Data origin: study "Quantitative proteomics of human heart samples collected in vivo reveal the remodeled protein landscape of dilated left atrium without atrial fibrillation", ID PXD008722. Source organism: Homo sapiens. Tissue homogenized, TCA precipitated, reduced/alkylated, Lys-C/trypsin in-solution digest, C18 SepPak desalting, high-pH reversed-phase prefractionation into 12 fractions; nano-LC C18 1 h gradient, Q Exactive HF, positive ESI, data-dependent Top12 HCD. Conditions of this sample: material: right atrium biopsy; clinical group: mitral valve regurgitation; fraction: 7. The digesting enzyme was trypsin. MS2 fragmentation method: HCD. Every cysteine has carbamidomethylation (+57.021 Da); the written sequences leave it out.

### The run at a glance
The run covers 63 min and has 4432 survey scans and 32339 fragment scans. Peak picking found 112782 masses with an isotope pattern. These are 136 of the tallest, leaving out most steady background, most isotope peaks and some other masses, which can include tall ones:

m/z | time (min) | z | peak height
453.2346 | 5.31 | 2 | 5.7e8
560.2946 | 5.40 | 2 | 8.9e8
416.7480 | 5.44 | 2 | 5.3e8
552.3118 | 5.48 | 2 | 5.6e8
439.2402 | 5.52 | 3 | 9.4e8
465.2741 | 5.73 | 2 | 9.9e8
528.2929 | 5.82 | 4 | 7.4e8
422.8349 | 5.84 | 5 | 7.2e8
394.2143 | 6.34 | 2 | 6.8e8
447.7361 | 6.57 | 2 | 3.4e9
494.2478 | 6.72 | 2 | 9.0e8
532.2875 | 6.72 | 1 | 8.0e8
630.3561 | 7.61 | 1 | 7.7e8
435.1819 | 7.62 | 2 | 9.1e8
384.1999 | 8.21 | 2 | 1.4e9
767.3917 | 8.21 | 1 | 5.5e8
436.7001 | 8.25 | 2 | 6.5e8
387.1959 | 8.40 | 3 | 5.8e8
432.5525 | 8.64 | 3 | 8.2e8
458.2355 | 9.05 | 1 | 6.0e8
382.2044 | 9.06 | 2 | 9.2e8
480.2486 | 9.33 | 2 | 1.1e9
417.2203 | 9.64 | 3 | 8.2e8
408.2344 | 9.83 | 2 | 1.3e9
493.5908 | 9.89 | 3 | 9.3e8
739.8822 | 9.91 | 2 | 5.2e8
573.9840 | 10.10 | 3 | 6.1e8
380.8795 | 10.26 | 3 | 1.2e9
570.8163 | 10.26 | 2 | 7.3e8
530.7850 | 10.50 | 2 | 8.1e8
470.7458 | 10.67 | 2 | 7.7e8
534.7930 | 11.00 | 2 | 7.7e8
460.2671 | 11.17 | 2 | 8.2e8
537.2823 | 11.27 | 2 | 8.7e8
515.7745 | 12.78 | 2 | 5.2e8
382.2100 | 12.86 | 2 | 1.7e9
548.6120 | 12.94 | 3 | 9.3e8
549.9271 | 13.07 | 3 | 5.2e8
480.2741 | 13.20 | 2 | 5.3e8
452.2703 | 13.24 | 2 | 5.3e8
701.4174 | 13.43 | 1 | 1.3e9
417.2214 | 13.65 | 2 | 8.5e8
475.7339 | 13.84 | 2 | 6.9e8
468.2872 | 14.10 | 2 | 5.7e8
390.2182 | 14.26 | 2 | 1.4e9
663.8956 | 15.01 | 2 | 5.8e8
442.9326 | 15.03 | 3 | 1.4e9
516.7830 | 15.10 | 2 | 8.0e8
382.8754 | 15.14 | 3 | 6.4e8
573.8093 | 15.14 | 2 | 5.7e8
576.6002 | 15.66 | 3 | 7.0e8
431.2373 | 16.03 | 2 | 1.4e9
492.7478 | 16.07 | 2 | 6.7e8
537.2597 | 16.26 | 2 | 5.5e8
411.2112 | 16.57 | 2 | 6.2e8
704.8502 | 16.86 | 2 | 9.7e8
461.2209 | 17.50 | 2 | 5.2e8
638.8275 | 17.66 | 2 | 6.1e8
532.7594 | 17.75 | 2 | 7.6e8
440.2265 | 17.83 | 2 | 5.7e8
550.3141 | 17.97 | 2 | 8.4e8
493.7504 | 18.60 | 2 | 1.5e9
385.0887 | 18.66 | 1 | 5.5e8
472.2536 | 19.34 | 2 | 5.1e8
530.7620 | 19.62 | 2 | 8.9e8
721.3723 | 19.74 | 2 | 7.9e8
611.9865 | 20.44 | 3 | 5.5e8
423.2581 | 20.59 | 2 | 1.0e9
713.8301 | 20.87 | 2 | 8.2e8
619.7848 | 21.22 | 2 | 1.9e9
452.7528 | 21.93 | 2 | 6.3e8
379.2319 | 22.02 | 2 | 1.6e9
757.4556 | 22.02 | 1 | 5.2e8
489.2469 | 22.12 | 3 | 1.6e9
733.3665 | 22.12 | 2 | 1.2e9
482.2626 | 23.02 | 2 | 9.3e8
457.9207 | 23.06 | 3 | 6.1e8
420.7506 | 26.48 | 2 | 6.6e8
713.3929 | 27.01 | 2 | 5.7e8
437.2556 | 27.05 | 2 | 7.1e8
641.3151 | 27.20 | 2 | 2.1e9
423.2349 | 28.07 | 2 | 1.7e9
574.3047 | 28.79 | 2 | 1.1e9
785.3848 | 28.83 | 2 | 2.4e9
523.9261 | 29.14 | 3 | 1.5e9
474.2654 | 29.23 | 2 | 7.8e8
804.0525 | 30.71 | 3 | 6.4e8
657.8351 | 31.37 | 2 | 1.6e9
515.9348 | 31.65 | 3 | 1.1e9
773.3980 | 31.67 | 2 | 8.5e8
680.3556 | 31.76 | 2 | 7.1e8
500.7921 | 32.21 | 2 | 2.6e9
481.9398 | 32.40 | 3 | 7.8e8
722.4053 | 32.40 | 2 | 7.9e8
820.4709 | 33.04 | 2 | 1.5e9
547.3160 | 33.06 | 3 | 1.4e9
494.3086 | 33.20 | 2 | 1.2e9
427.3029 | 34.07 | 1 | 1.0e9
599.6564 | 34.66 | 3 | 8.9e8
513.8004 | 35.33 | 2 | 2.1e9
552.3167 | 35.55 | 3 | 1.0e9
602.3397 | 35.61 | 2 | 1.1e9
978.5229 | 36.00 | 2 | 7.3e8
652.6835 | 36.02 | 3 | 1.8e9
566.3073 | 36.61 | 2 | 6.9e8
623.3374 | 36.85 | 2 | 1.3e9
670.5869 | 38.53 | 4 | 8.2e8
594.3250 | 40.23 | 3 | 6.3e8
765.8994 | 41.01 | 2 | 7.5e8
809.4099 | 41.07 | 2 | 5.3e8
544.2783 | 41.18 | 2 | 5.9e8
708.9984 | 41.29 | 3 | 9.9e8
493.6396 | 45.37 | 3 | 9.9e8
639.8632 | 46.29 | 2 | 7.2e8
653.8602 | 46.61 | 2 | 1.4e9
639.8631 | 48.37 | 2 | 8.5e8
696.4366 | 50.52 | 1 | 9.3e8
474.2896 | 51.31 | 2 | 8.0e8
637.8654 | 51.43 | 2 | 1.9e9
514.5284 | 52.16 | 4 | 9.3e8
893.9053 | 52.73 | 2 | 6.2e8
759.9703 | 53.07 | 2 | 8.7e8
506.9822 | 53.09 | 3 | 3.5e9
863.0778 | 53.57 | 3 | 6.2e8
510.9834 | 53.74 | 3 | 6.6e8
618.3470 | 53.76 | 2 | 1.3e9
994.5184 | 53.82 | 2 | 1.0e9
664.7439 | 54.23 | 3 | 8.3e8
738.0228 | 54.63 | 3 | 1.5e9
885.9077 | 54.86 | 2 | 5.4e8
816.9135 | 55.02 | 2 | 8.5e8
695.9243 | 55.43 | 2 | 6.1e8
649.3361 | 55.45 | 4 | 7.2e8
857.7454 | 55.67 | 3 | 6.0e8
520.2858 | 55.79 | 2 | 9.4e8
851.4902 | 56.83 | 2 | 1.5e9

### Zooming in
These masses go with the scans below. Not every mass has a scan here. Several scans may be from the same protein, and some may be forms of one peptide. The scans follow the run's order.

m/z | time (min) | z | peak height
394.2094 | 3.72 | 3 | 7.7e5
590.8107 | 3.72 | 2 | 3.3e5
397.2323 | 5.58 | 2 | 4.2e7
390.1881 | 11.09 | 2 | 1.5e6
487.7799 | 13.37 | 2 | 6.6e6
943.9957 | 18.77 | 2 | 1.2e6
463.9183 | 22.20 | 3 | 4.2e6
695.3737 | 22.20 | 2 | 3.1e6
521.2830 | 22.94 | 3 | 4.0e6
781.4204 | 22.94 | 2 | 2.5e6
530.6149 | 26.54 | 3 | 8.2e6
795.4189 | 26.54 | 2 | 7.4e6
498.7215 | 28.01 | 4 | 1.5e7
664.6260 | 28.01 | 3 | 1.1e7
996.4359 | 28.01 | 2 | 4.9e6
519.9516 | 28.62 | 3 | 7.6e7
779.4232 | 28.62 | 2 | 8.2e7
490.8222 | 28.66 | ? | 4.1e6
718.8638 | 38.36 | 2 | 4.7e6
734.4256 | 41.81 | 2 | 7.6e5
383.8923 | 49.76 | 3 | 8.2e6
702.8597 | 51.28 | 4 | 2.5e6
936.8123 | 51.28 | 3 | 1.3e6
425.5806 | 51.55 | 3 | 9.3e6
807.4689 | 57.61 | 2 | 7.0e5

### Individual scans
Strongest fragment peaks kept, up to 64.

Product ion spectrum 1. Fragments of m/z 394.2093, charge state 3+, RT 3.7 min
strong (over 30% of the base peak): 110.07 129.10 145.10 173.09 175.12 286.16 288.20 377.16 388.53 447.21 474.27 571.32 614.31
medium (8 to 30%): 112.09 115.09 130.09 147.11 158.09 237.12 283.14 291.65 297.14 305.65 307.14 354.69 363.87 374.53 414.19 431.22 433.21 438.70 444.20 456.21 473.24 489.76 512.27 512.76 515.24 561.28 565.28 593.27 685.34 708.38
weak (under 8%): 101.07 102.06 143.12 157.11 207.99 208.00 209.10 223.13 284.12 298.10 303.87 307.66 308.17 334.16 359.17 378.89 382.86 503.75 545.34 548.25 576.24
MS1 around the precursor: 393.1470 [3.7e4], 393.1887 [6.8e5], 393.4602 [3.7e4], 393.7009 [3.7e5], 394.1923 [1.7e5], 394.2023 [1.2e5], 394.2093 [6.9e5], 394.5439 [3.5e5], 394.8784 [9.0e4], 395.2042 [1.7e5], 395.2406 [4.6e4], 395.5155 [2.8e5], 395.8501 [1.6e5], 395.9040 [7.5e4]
Rank 1: RCRHPGELR - confident
Peak assignments: 388.53 [precursor-NH3+++] | 571.32 [y5] | 447.21 [b7++] | 110.07 [immonium H] | 286.16 [y5++] | 288.20 [y2] | 175.12 [y1] | 474.27 [y4] | 593.27 [b4-NH3] | 512.76 [y8++] | 237.12 [b3++] | 456.21 [b3-NH3] | 112.09 [immonium R-NH3] | 438.70 [b7-NH3++] | 158.09 [y1-NH3] | 708.38 [y6] | 473.24 [b3] | 305.65 [b4++] | 297.14 [b4-NH3++] | 354.69 [y6++] | 503.75 [b8++] | 157.11 [y1-H2O] | 284.12 [internal PGE] | 102.06 [immonium E]

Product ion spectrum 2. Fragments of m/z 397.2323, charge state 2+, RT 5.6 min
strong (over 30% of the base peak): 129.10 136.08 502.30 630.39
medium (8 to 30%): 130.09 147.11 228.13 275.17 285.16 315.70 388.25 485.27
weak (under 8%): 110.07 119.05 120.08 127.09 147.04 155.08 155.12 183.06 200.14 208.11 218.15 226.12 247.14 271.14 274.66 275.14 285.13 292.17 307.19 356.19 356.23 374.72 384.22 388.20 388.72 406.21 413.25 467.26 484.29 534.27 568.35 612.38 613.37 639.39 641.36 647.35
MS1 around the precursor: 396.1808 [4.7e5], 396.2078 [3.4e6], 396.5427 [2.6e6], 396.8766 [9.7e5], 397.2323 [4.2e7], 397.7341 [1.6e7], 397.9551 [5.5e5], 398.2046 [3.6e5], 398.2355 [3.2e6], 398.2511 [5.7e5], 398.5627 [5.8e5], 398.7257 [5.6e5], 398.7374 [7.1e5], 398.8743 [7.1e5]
Rank 1: YKNIGAK - confident
Peak assignments: 129.10 [y1-H2O] | 136.08 [immonium Y] | 502.30 [y5] | 630.39 [y6] | 275.17 [y3] | 147.11 [y1] | 388.25 [y4] | 130.09 [y1-NH3] | 228.13 [internal NI] | 485.27 [y5-NH3] | 285.16 [internal NIG] | 315.70 [y6++] | 200.14 [y2-H2O] | 292.17 [b2] | 218.15 [y2] | 275.14 [b2-NH3] | 307.19 [y6-NH3++] | 356.19 [internal NIGA] | 406.21 [b3] | 388.72 [precursor-NH3++] | 613.37 [y6-NH3] | 356.23 [internal KNI] | 647.35 [b6] | 413.25 [internal KNIG] | 388.20 [b3-H2O]

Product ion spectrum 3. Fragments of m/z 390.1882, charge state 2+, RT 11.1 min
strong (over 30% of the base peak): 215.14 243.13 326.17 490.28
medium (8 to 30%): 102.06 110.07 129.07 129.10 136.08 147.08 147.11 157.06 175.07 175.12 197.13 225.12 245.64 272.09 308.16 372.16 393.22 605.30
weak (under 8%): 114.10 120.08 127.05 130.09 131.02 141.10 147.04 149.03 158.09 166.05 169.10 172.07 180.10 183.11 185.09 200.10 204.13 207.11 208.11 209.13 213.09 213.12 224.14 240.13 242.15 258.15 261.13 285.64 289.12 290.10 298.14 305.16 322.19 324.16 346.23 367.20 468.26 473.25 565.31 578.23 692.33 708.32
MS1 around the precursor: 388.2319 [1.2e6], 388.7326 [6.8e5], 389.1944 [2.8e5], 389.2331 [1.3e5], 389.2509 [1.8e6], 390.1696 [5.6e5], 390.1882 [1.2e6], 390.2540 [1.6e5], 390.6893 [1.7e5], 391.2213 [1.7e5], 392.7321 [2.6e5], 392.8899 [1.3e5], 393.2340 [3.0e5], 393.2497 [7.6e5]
Rank 1: SSDPAFR - confident
Peak assignments: 490.28 [y4] | 245.64 [y4++] | 175.12 [y1] | 147.08 [a2] | 157.06 [b2-H2O] | 393.22 [y3] | 605.30 [y5] | 175.07 [b2] | 272.09 [b3-H2O] | 473.25 [y4-NH3] | 120.08 [immonium F] | 322.19 [y2] | 141.10 [internal PA-CO] | 169.10 [internal PA] | 185.09 [internal DP-CO] | 305.16 [y2-NH3] | 158.09 [y1-NH3] | 692.33 [y6] | 213.09 [internal DP] | 290.10 [b3]

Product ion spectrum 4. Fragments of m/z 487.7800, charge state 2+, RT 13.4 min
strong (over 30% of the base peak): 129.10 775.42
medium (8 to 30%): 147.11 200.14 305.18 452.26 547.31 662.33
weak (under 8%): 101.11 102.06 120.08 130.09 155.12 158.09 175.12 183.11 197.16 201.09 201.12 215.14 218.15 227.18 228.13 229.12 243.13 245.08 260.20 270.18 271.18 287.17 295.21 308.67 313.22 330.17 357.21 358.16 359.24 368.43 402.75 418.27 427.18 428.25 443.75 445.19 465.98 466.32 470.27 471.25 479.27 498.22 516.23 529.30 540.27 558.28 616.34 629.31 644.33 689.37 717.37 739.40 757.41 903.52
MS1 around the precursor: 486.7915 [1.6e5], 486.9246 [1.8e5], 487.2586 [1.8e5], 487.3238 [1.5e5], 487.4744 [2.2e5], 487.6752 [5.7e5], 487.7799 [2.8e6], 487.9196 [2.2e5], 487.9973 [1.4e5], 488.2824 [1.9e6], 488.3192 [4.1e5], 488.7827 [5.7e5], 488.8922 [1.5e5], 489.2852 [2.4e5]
Rank 1: AKLDELSAK - confident
Peak assignments: 129.10 [y1-H2O] | 775.42 [y7] | 662.33 [y6] | 200.14 [b2] | 452.26 [y8++] | 305.18 [y3] | 147.11 [y1] | 547.31 [y5] | 358.16 [internal LDE] | 130.09 [y1-NH3] | 418.27 [y4] | 218.15 [y2] | 183.11 [b2-NH3] | 443.75 [y8-NH3++] | 313.22 [b3] | 757.41 [b7] | 295.21 [b3-H2O] | 245.08 [internal DE] | 229.12 [internal LD] | 102.06 [immonium E] | 529.30 [y5-H2O] | 903.52 [y8] | 243.13 [internal EL] | 201.12 [y2-NH3] | 445.19 [internal DELS] | 644.33 [y6-H2O] | 215.14 [internal EL-CO] | 479.27 [precursor-NH3++] | 357.21 [internal KLD] | 428.25 [b4] | 101.11 [immonium K] | 739.40 [b7-H2O] | 540.27 [b5-NH3] | 330.17 [internal ELS] | 287.17 [y3-H2O]

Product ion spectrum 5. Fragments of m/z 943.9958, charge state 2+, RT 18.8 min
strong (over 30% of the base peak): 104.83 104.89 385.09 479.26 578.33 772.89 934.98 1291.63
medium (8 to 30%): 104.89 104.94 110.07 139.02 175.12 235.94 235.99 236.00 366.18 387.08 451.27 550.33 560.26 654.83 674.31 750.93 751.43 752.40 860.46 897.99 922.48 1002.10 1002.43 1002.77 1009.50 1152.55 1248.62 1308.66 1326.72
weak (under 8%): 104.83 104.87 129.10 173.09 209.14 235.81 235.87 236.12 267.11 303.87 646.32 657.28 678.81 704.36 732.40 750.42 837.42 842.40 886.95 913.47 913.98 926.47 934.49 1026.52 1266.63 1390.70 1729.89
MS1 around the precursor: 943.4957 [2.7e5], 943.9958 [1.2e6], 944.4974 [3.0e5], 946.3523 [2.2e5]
Rank 1: LVEHVPGQPVRNPQCR at M+1 - confident
Peak assignments: 1291.63 [y11-NH3] | 772.89 [y13++] | 578.33 [b5] | 934.98 [precursor-NH3++] | 479.26 [b4] | 654.83 [y11++] | 550.33 [a5] | 175.12 [y1] | 1308.66 [y11] | 560.26 [y4] | 110.07 [immonium H] | 674.31 [y5] | 451.27 [a4] | 1326.72 [b12] | 860.46 [b8] | 366.18 [internal VEH] | 1009.50 [y8-NH3] | 267.11 [internal EH] | 837.42 [y14++] | 732.40 [b7] | 704.36 [y12++] | 886.95 [y15++] | 646.32 [y11-NH3++] | 1026.52 [y8] | 657.28 [y5-NH3] | 934.49 [precursor-H2O++] | 1390.70 [y12-NH3]

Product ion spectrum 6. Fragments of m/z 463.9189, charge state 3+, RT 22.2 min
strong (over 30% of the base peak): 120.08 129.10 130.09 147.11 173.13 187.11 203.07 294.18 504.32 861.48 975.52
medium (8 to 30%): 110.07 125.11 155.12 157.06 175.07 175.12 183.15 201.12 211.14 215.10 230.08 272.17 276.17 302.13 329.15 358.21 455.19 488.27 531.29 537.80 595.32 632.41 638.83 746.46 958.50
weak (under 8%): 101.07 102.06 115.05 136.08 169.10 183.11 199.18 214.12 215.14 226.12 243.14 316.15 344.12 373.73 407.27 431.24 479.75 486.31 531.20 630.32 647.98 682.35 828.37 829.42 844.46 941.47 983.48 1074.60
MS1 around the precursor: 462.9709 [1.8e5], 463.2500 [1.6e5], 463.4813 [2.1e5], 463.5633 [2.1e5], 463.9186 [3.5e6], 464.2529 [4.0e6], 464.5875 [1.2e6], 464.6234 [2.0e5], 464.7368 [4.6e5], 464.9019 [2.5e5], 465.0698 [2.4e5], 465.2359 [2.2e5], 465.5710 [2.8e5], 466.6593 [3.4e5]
Rank 1: LSDVNDNKPIFK - confident
Peak assignments: 504.32 [y4] | 129.10 [y1-H2O] | 294.18 [y2] | 975.52 [y8] | 187.11 [internal DV-CO] | 147.11 [y1] | 173.13 [a2] | 120.08 [immonium F] | 203.07 [internal SD] | 130.09 [y1-NH3] | 861.48 [y7] | 488.27 [y8++] | 638.83 [y11++] | 958.50 [y8-NH3] | 746.46 [y6] | 201.12 [b2] | 537.80 [y9++] | 595.32 [y10++] | 358.21 [internal PIF] | 175.07 [internal SD-CO] | 211.14 [internal PI] | 215.10 [internal DV] | 230.08 [internal ND] | 632.41 [y5] | 183.15 [internal PI-CO] | 302.13 [internal SDV] | 276.17 [y2-H2O] | 329.15 [internal DVN] | 214.12 [internal VN] | 486.31 [y4-H2O] | 479.75 [y8-NH3++] | 407.27 [y3] | 1074.60 [y9] | 243.14 [internal NK] | 983.48 [b9] | 316.15 [b3] | 844.46 [y7-NH3] | 431.24 [y7++] | 630.32 [y11-NH3++] | 344.12 [internal NDN] | 183.11 [b2-H2O] | 373.73 [y6++]

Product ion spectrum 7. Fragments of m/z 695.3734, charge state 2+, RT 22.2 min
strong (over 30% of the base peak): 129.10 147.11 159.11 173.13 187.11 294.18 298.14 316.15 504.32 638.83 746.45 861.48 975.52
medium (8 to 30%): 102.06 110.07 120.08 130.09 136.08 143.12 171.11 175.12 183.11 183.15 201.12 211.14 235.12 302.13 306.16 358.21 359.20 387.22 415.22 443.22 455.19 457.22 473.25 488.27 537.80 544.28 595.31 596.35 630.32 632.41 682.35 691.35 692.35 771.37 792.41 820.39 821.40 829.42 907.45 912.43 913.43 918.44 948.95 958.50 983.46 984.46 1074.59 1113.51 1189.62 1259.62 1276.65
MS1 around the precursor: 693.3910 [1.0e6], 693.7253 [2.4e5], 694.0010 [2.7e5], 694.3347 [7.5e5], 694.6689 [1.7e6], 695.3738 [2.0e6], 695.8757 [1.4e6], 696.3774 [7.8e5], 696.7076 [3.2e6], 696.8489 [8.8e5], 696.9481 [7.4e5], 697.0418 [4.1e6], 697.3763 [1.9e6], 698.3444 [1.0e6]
Same neutral mass as scan 6, at another charge and at about the same time. Shared peaks include scan 6's y6, y7, y8, y8++, y9, y9++, y10++ and y11++.
Rank 1: LSDVNDNKPIFK - confident
Peak assignments: 504.32 [y4] | 975.52 [y8] | 316.15 [b3] | 129.10 [y1-H2O] | 294.18 [y2] | 298.14 [b3-H2O] | 638.83 [y11++] | 147.11 [y1] | 861.48 [y7] | 173.13 [a2] | 746.45 [y6] | 537.80 [y9++] | 958.50 [y8-NH3] | 1189.62 [y10] | 120.08 [immonium F] | 387.22 [a4] | 595.31 [y10++] | 201.12 [b2] | 130.09 [y1-NH3] | 1074.59 [y9] | 488.27 [y8++] | 1276.65 [y11] | 415.22 [b4] | 632.41 [y5] | 302.13 [internal SDV] | 1259.62 [y11-NH3] | 211.14 [internal PI] | 183.11 [b2-H2O] | 358.21 [internal PIF] | 183.15 [internal PI-CO] | 630.32 [y11-NH3++]

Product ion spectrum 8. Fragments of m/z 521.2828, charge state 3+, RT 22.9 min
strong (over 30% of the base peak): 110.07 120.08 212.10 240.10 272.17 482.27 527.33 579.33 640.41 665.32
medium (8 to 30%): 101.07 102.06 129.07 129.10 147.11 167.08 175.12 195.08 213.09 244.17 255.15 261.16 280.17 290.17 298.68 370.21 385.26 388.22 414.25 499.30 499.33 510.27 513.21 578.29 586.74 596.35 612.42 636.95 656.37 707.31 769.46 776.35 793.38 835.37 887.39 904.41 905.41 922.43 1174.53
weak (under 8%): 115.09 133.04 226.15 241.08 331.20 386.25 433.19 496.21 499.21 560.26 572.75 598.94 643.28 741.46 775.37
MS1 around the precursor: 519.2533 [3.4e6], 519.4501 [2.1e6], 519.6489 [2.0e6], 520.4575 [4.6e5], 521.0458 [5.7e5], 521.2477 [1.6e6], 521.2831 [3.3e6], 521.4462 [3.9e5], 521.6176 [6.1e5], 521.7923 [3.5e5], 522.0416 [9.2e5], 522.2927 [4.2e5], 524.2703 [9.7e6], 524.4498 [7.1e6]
Rank 1: GRTVIIEQSW(+3.99)GSPK - probable
Peak assignments: 527.33 [b5] | 640.41 [b6] | 665.32 [y6] | 414.25 [b4] | 499.33 [a5] | 244.17 [y2] | 129.10 [y1-H2O] | 769.46 [b7] | 922.43 [y8] | 793.38 [y7] | 612.42 [a6] | 776.35 [y7-NH3] | 102.06 [immonium E] | 388.22 [y4] | 101.07 [immonium Q] | 904.41 [y8-H2O] | 578.29 [y5] | 370.21 [y4-H2O] | 147.11 [y1] | 905.41 [y8-NH3] | 226.15 [y2-H2O] | 386.25 [a4] | 331.20 [y3] | 775.37 [y7-H2O] | 741.46 [a7]

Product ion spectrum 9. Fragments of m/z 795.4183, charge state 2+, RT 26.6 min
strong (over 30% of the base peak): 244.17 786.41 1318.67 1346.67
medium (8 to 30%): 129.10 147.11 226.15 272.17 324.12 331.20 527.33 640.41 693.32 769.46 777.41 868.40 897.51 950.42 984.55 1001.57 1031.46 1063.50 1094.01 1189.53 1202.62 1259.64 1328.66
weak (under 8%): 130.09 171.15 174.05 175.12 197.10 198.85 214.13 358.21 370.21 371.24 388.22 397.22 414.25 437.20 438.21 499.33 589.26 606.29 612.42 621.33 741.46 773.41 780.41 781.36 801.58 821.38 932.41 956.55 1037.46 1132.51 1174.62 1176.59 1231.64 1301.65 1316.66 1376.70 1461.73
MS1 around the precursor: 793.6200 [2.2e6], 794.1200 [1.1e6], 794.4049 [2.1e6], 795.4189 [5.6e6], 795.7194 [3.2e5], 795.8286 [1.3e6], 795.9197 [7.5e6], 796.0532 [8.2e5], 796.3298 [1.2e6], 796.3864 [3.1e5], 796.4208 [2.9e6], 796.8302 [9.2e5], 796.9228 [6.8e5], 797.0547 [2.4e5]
Compared with scan 8, the neutral mass is about 28.00 Da heavier. Shared peaks include scan 8's b4, b5, b6, b7, y1, y2, y3 and y4. Moved by the same mass: scan 8's y5 to 606.29, y6 to 693.32, y7 to 821.38, y8 to 950.42.
Rank 1: GRTVIIEQSW(+31.99)GSPK - probable
Peak assignments: 244.17 [y2] | 786.41 [precursor-H2O++] | 1346.67 [b12] | 1318.67 [a12] | 769.46 [b7] | 226.15 [y2-H2O] | 129.10 [y1-H2O] | 640.41 [b6] | 1328.66 [b12-H2O] | 527.33 [b5] | 897.51 [b8] | 147.11 [y1] | 1063.50 [y9] | 950.42 [y8] | 1259.64 [b11] | 331.20 [y3] | 1202.62 [b10] | 984.55 [b9] | 693.32 [y6] | 821.38 [y7] | 1176.59 [y10] | 589.26 [y5-NH3] | 388.22 [y4] | 214.13 [b2] | 197.10 [b2-NH3] | 1376.70 [y12] | 612.42 [a6] | 1231.64 [a11] | 414.25 [b4] | 1174.62 [a10] | 130.09 [y1-NH3] | 370.21 [y4-H2O] | 932.41 [y8-H2O] | 397.22 [b4-NH3] | 499.33 [a5] | 606.29 [y5] | 956.55 [a9] | 741.46 [a7]

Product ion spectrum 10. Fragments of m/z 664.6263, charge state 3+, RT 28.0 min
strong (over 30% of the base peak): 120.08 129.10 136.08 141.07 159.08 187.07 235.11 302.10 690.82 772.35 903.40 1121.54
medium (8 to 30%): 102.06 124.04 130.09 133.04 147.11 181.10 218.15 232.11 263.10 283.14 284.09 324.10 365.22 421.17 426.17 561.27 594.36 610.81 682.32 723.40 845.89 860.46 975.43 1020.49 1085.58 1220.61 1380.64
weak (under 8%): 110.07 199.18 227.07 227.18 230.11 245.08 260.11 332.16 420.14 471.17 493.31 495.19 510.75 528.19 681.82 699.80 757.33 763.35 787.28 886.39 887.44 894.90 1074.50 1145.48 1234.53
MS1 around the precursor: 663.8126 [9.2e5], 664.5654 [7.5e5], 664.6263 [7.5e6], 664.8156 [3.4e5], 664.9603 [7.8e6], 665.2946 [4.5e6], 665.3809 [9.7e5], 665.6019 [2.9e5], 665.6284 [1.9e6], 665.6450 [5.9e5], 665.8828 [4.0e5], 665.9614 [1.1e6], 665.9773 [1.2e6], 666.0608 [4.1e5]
Rank 1: GEDFYCVTCHETKFAK - confident
Peak assignments: 159.08 [a2] | 187.07 [b2] | 302.10 [b3] | 690.82 [y11++] | 772.35 [y12++] | 136.08 [immonium Y] | 1121.54 [y9] | 235.11 [internal DF-CO] | 120.08 [immonium F] | 129.10 [y1-H2O] | 903.40 [y14++] | 365.22 [y3] | 218.15 [y2] | 860.46 [y7] | 263.10 [internal DF] | 845.89 [y13++] | 147.11 [y1] | 324.10 [internal YC] | 1220.61 [y10] | 561.27 [y9++] | 1020.49 [y8] | 610.81 [y10++] | 232.11 [internal CV-CO] | 102.06 [immonium E] | 723.40 [y6] | 594.36 [y5] | 1380.64 [y11] | 133.04 [immonium C(cam)] | 682.32 [y11-NH3++] | 130.09 [y1-NH3] | 284.09 [b3-H2O] | 426.17 [internal DFY] | 471.17 [internal FYC] | 493.31 [y4] | 260.11 [internal CV] | 681.82 [y11-H2O++] | 510.75 [y8++] | 245.08 [internal ED] | 110.07 [immonium H] | 227.07 [internal ED-H2O] | 763.35 [y12-H2O++] | 528.19 [internal TCHE]

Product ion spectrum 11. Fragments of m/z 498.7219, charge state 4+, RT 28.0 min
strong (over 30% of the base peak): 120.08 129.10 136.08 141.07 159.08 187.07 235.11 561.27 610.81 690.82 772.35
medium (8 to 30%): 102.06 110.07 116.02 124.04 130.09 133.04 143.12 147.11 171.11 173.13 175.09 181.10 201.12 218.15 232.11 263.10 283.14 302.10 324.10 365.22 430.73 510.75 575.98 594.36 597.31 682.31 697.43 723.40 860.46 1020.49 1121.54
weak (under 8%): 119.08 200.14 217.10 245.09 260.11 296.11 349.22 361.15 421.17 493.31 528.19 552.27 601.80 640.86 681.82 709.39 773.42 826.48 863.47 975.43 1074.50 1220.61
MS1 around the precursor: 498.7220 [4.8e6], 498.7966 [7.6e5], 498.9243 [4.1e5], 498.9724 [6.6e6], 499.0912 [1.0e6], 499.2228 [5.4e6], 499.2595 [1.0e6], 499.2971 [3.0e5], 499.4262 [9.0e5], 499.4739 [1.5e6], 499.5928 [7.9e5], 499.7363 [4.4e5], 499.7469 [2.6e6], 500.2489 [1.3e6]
Same neutral mass as scan 10, in a different charge state and at about the same time. The peaks in common include that scan's y8, y8++, y9, y9++, y10, y10++, y11++ and y12++.
Rank 1: GEDFYCVTCHETKFAK - confident
Peak assignments: 136.08 [immonium Y] | 235.11 [internal DF-CO] | 159.08 [a2] | 120.08 [immonium F] | 690.82 [y11++] | 187.07 [b2] | 561.27 [y9++] | 129.10 [y1-H2O] | 610.81 [y10++] | 772.35 [y12++] | 102.06 [immonium E] | 133.04 [immonium C(cam)] | 232.11 [internal CV-CO] | 302.10 [b3] | 860.46 [y7] | 147.11 [y1] | 324.10 [internal YC] | 218.15 [y2] | 1121.54 [y9] | 263.10 [internal DF] | 365.22 [y3] | 723.40 [y6] | 510.75 [y8++] | 130.09 [y1-NH3] | 430.73 [y7++] | 594.36 [y5] | 201.12 [y2-NH3] | 1020.49 [y8] | 682.31 [y11-NH3++] | 110.07 [immonium H] | 260.11 [internal CV] | 681.82 [y11-H2O++] | 1220.61 [y10] | 601.80 [y10-H2O++] | 528.19 [internal TCHE] | 200.14 [y2-H2O] | 552.27 [y9-H2O++] | 296.11 [internal YC-CO] | 361.15 [internal CVT] | 493.31 [y4]

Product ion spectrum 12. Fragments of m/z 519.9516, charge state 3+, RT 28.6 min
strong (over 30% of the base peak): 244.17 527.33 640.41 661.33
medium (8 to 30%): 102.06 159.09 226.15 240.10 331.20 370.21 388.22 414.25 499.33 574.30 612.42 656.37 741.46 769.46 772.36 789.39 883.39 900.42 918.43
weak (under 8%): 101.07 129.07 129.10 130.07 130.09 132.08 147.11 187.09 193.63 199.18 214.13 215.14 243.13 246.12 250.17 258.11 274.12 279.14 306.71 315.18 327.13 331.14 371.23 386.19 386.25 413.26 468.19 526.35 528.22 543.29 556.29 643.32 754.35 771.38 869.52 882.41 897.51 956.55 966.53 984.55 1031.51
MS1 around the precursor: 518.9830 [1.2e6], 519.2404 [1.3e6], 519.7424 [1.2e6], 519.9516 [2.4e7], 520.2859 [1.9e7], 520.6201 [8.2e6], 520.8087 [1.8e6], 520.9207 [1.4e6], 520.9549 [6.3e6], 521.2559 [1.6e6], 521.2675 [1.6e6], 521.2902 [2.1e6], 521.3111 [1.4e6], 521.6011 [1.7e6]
Relative to scan 8, the neutral mass is about 3.99 Da lighter. Recurring here: scan 8's b4, b5, b6, b7, y1, y2, y3 and y4. Moved by the same mass: scan 8's y5 to 574.30, y6 to 661.33, y7 to 789.39, y8 to 918.43.
Rank 1: GRTVIIEQSWGSPK - confident
Peak assignments: 527.33 [b5] | 640.41 [b6] | 244.17 [y2] | 661.33 [y6] | 499.33 [a5] | 769.46 [b7] | 414.25 [b4] | 574.30 [y5] | 388.22 [y4] | 789.39 [y7] | 612.42 [a6] | 918.43 [y8] | 102.06 [immonium E] | 772.36 [y7-NH3] | 159.09 [immonium W] | 370.21 [y4-H2O] | 900.42 [y8-H2O] | 331.20 [y3] | 226.15 [y2-H2O] | 240.10 [internal EQ-H2O] | 741.46 [a7] | 101.07 [immonium Q] | 129.10 [y1-H2O] | 771.38 [y7-H2O] | 386.25 [a4] | 147.11 [y1] | 643.32 [y6-H2O] | 897.51 [b8] | 274.12 [internal SW] | 243.13 [internal IE] | 386.19 [y7-H2O++] | 984.55 [b9] | 279.14 [y5-NH3++] | 215.14 [internal IE-CO] | 246.12 [internal SW-CO] | 1031.51 [y9] | 258.11 [internal EQ] | 966.53 [b9-H2O] | 315.18 [b3] | 956.55 [a9] | 331.14 [internal SWG] | 556.29 [y5-H2O] | 130.09 [y1-NH3] | 214.13 [b2] | 869.52 [a8]

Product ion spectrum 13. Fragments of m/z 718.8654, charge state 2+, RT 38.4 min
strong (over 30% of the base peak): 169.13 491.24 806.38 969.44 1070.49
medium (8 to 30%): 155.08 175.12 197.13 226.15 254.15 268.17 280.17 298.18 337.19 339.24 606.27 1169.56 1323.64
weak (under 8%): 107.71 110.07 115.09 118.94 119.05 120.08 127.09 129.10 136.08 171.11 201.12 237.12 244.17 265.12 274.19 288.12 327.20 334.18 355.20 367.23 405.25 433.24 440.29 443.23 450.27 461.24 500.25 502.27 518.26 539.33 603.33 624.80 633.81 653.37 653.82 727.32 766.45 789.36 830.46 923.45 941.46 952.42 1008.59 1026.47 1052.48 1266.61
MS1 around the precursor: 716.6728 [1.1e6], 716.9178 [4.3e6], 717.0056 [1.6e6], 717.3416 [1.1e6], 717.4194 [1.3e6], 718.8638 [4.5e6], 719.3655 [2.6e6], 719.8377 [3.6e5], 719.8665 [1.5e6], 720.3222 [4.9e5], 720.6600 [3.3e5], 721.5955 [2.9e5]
Rank 1: IGPVTYSIDGCVR - confident
Peak assignments: 1070.49 [y9] | 969.44 [y8] | 806.38 [y7] | 169.13 [internal PV-CO] | 491.24 [y4] | 606.27 [y5] | 155.08 [internal GP] | 197.13 [internal PV] | 1169.56 [y10] | 254.15 [internal GPV] | 339.24 [a4] | 298.18 [internal PVT] | 268.17 [b3] | 280.17 [internal PVT-H2O] | 175.12 [y1] | 1323.64 [y12] | 127.09 [internal GP-CO] | 355.20 [internal GPVT] | 633.81 [y11++] | 624.80 [y11-H2O++] | 237.12 [internal TY-CO] | 1052.48 [y9-H2O] | 450.27 [b5-H2O] | 1266.61 [y11] | 367.23 [b4] | 136.08 [immonium Y] | 265.12 [internal TY] | 171.11 [b2] | 201.12 [internal VT] | 461.24 [internal PVTY] | 274.19 [y2] | 952.42 [y8-NH3] | 789.36 [y7-NH3]

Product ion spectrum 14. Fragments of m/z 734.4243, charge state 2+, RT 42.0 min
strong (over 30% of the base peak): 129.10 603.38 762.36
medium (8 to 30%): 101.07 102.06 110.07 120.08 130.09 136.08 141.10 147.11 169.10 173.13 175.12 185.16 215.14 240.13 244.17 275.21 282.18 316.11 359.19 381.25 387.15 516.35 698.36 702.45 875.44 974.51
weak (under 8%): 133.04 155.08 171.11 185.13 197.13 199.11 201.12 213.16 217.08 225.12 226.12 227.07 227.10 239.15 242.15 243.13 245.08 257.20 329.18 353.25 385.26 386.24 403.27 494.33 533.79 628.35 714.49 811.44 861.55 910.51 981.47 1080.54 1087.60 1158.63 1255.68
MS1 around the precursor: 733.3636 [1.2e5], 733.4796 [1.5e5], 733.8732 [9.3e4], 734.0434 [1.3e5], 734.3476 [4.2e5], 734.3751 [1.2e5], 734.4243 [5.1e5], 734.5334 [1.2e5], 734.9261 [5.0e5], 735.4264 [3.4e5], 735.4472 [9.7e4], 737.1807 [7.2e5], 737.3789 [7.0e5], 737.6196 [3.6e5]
Rank 1: VLPALVIPAHYM(+15.99)K - confident
Peak assignments: 129.10 [y1-H2O] | 762.36 [y6] | 282.18 [internal LPA] | 381.25 [b4] | 875.44 [y7] | 147.11 [y1] | 185.16 [a2] | 136.08 [immonium Y] | 698.36 [y6-CH4SO] | 974.51 [y8] | 110.07 [immonium H] | 130.09 [y1-NH3] | 1087.60 [y9] | 628.35 [y11++] | 353.25 [a4] | 213.16 [b2] | 1255.68 [y11] | 494.33 [b5] | 811.44 [y7-CH4SO] | 910.51 [y8-CH4SO] | 1158.63 [y10]

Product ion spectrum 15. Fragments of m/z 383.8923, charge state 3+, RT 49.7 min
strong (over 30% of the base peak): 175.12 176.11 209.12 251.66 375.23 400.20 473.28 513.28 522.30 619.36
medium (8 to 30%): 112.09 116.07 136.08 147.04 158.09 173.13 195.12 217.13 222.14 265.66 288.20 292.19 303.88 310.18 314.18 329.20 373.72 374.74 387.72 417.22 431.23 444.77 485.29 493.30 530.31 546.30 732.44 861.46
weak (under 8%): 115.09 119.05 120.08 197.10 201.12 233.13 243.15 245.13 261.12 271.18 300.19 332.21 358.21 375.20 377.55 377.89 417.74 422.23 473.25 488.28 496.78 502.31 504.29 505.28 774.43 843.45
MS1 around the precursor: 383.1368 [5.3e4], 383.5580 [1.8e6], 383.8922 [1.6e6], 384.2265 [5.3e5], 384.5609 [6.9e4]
Rank 1: M(+15.99)LRLPTVFR at M+1 - probable
Peak assignments: 513.28 [b4-NH3] | 522.30 [y4] | 209.12 [b3++] | 175.12 [y1] | 619.36 [y5] | 400.20 [b3-NH3] | 314.18 [b5++] | 310.18 [y5++] | 265.66 [b4++] | 158.09 [y1-NH3] | 417.22 [b3] | 173.13 [internal TV-CO] | 530.31 [b4] | 444.77 [y7++] | 732.44 [y6] | 112.09 [immonium R-NH3] | 233.13 [a2] | 504.29 [y4-H2O] | 120.08 [immonium F] | 502.31 [a4] | 201.12 [internal TV] | 377.89 [precursor-NH3+++] | 358.21 [y6-NH3++] | 505.28 [y4-NH3] | 377.55 [precursor-H2O+++] | 261.12 [b2]

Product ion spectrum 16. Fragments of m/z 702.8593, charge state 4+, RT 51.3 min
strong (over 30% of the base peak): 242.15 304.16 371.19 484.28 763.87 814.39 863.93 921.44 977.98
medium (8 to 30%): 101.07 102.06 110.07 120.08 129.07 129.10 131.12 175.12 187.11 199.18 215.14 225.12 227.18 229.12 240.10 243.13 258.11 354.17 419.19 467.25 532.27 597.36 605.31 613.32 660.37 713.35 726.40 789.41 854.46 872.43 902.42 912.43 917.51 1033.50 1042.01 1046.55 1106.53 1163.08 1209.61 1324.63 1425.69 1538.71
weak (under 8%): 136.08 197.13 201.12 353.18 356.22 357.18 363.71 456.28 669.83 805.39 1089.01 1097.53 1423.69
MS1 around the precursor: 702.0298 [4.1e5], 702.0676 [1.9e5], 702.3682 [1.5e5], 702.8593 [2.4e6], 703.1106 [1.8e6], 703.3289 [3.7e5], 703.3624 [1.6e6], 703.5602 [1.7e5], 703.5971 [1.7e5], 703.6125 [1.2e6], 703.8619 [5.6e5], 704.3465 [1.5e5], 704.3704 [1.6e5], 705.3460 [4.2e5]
Rank 1: IQEIIEQLDVTTSEYEKEKLN(+0.98)ER - confident
Peak assignments: 304.16 [y2] | 814.39 [y13++] | 921.44 [y15++] | 371.19 [b3] | 863.93 [y14++] | 484.28 [b4] | 763.87 [y12++] | 242.15 [b2] | 977.98 [y16++] | 713.35 [y11++] | 243.13 [internal EI] | 215.14 [internal EI-CO] | 597.36 [b5] | 258.11 [internal QE] | 1106.53 [y18++] | 175.12 [y1] | 240.10 [internal QE-H2O] | 225.12 [b2-NH3] | 419.19 [y3] | 101.07 [immonium Q] | 1209.61 [y9] | 917.51 [y7] | 854.46 [b7] | 102.06 [immonium E] | 726.40 [b6] | 1033.50 [y17-NH3++] | 1042.01 [y17++] | 199.18 [internal II-CO] | 660.37 [y5] | 789.41 [y6] | 227.18 [internal II] | 1425.69 [y11] | 1046.55 [y8] | 467.25 [b4-NH3] | 605.31 [y9++] | 532.27 [y4] | 354.17 [b3-NH3] | 229.12 [internal LD] | 912.43 [y15-H2O++] | 1163.08 [y19++] | 1097.53 [y18-H2O++] | 353.18 [b3-H2O] | 357.18 [internal QLD] | 136.08 [immonium Y] | 456.28 [a4] | 356.22 [internal EII] | 805.39 [y13-H2O++] | 669.83 [y10++] | 201.12 [internal VT]

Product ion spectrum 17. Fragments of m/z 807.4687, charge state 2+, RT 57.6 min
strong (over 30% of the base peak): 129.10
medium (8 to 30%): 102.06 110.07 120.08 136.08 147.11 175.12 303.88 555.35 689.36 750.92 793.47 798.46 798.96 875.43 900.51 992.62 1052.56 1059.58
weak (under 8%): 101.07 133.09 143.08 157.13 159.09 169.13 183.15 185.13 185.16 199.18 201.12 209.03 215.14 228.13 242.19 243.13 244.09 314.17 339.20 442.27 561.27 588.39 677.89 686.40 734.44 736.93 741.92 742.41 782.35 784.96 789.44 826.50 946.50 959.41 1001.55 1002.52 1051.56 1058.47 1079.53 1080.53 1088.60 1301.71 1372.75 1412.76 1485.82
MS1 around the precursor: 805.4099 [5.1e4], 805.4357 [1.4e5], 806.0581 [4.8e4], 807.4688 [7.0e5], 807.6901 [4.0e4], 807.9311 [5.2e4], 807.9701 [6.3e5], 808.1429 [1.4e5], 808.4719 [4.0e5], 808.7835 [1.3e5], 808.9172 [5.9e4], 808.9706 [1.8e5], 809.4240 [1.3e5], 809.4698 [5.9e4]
Rank 1: no confident match

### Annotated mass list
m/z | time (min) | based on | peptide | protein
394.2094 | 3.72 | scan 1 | RCRHPGELR | C4BPA
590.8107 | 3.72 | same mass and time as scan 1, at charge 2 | RCRHPGELR | C4BPA
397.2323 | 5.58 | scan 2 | YKNIGAK | HSPD1
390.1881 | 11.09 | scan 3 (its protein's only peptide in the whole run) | SSDPAFR | DSC1, a contaminant (rests on one peptide)
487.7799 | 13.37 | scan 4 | AKLDELSAK | SMC3
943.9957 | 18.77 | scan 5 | LVEHVPGQPVRNPQCR at M+1 | LAMA2
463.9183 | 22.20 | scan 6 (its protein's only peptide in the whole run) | LSDVNDNKPIFK | CDH19 (rests on one peptide)
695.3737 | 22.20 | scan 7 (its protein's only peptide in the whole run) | LSDVNDNKPIFK | CDH19 (rests on one peptide)
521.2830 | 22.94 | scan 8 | GRTVIIEQSW(+3.99)GSPK | HSPD1
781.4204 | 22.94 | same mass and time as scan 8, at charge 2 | GRTVIIEQSW(+3.99)GSPK | HSPD1
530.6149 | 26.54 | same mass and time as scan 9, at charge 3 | GRTVIIEQSW(+31.99)GSPK | HSPD1
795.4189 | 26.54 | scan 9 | GRTVIIEQSW(+31.99)GSPK | HSPD1
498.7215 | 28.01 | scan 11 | GEDFYCVTCHETKFAK | FHL1 (or a close relative)
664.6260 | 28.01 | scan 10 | GEDFYCVTCHETKFAK | FHL1 (or a close relative)
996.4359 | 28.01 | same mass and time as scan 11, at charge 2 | GEDFYCVTCHETKFAK | FHL1 (or a close relative)
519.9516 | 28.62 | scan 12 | GRTVIIEQSWGSPK | HSPD1
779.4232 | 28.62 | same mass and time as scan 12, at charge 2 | GRTVIIEQSWGSPK | HSPD1
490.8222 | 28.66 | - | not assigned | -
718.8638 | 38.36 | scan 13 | IGPVTYSIDGCVR | LAMA2
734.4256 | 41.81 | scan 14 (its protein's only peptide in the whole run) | VLPALVIPAHYM(+15.99)K | FAM171A1 (rests on one peptide)
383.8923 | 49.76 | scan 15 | M(+15.99)LRLPTVFR at M+1 | HSPD1
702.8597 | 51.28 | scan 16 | IQEIIEQLDVTTSEYEKEKLN(+0.98)ER | HSPD1
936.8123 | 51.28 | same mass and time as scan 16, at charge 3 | IQEIIEQLDVTTSEYEKEKLN(+0.98)ER | HSPD1
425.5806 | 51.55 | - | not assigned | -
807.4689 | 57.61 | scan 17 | not assigned | -

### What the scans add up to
- Scans 2, 8, 9, 12, 15 and 16: 4 peptides of 60 kDa heat shock protein, mitochondrial (HSPD1, P10809). These scans cover residues 1-9, 59-72, 90-96 and 371-393 of its 573 residues.
- Scans 5 and 13: 2 peptides of Laminin subunit alpha-2 (LAMA2, P24043). These scans cover residues 69-84 and 2899-2911 of its 3122 residues.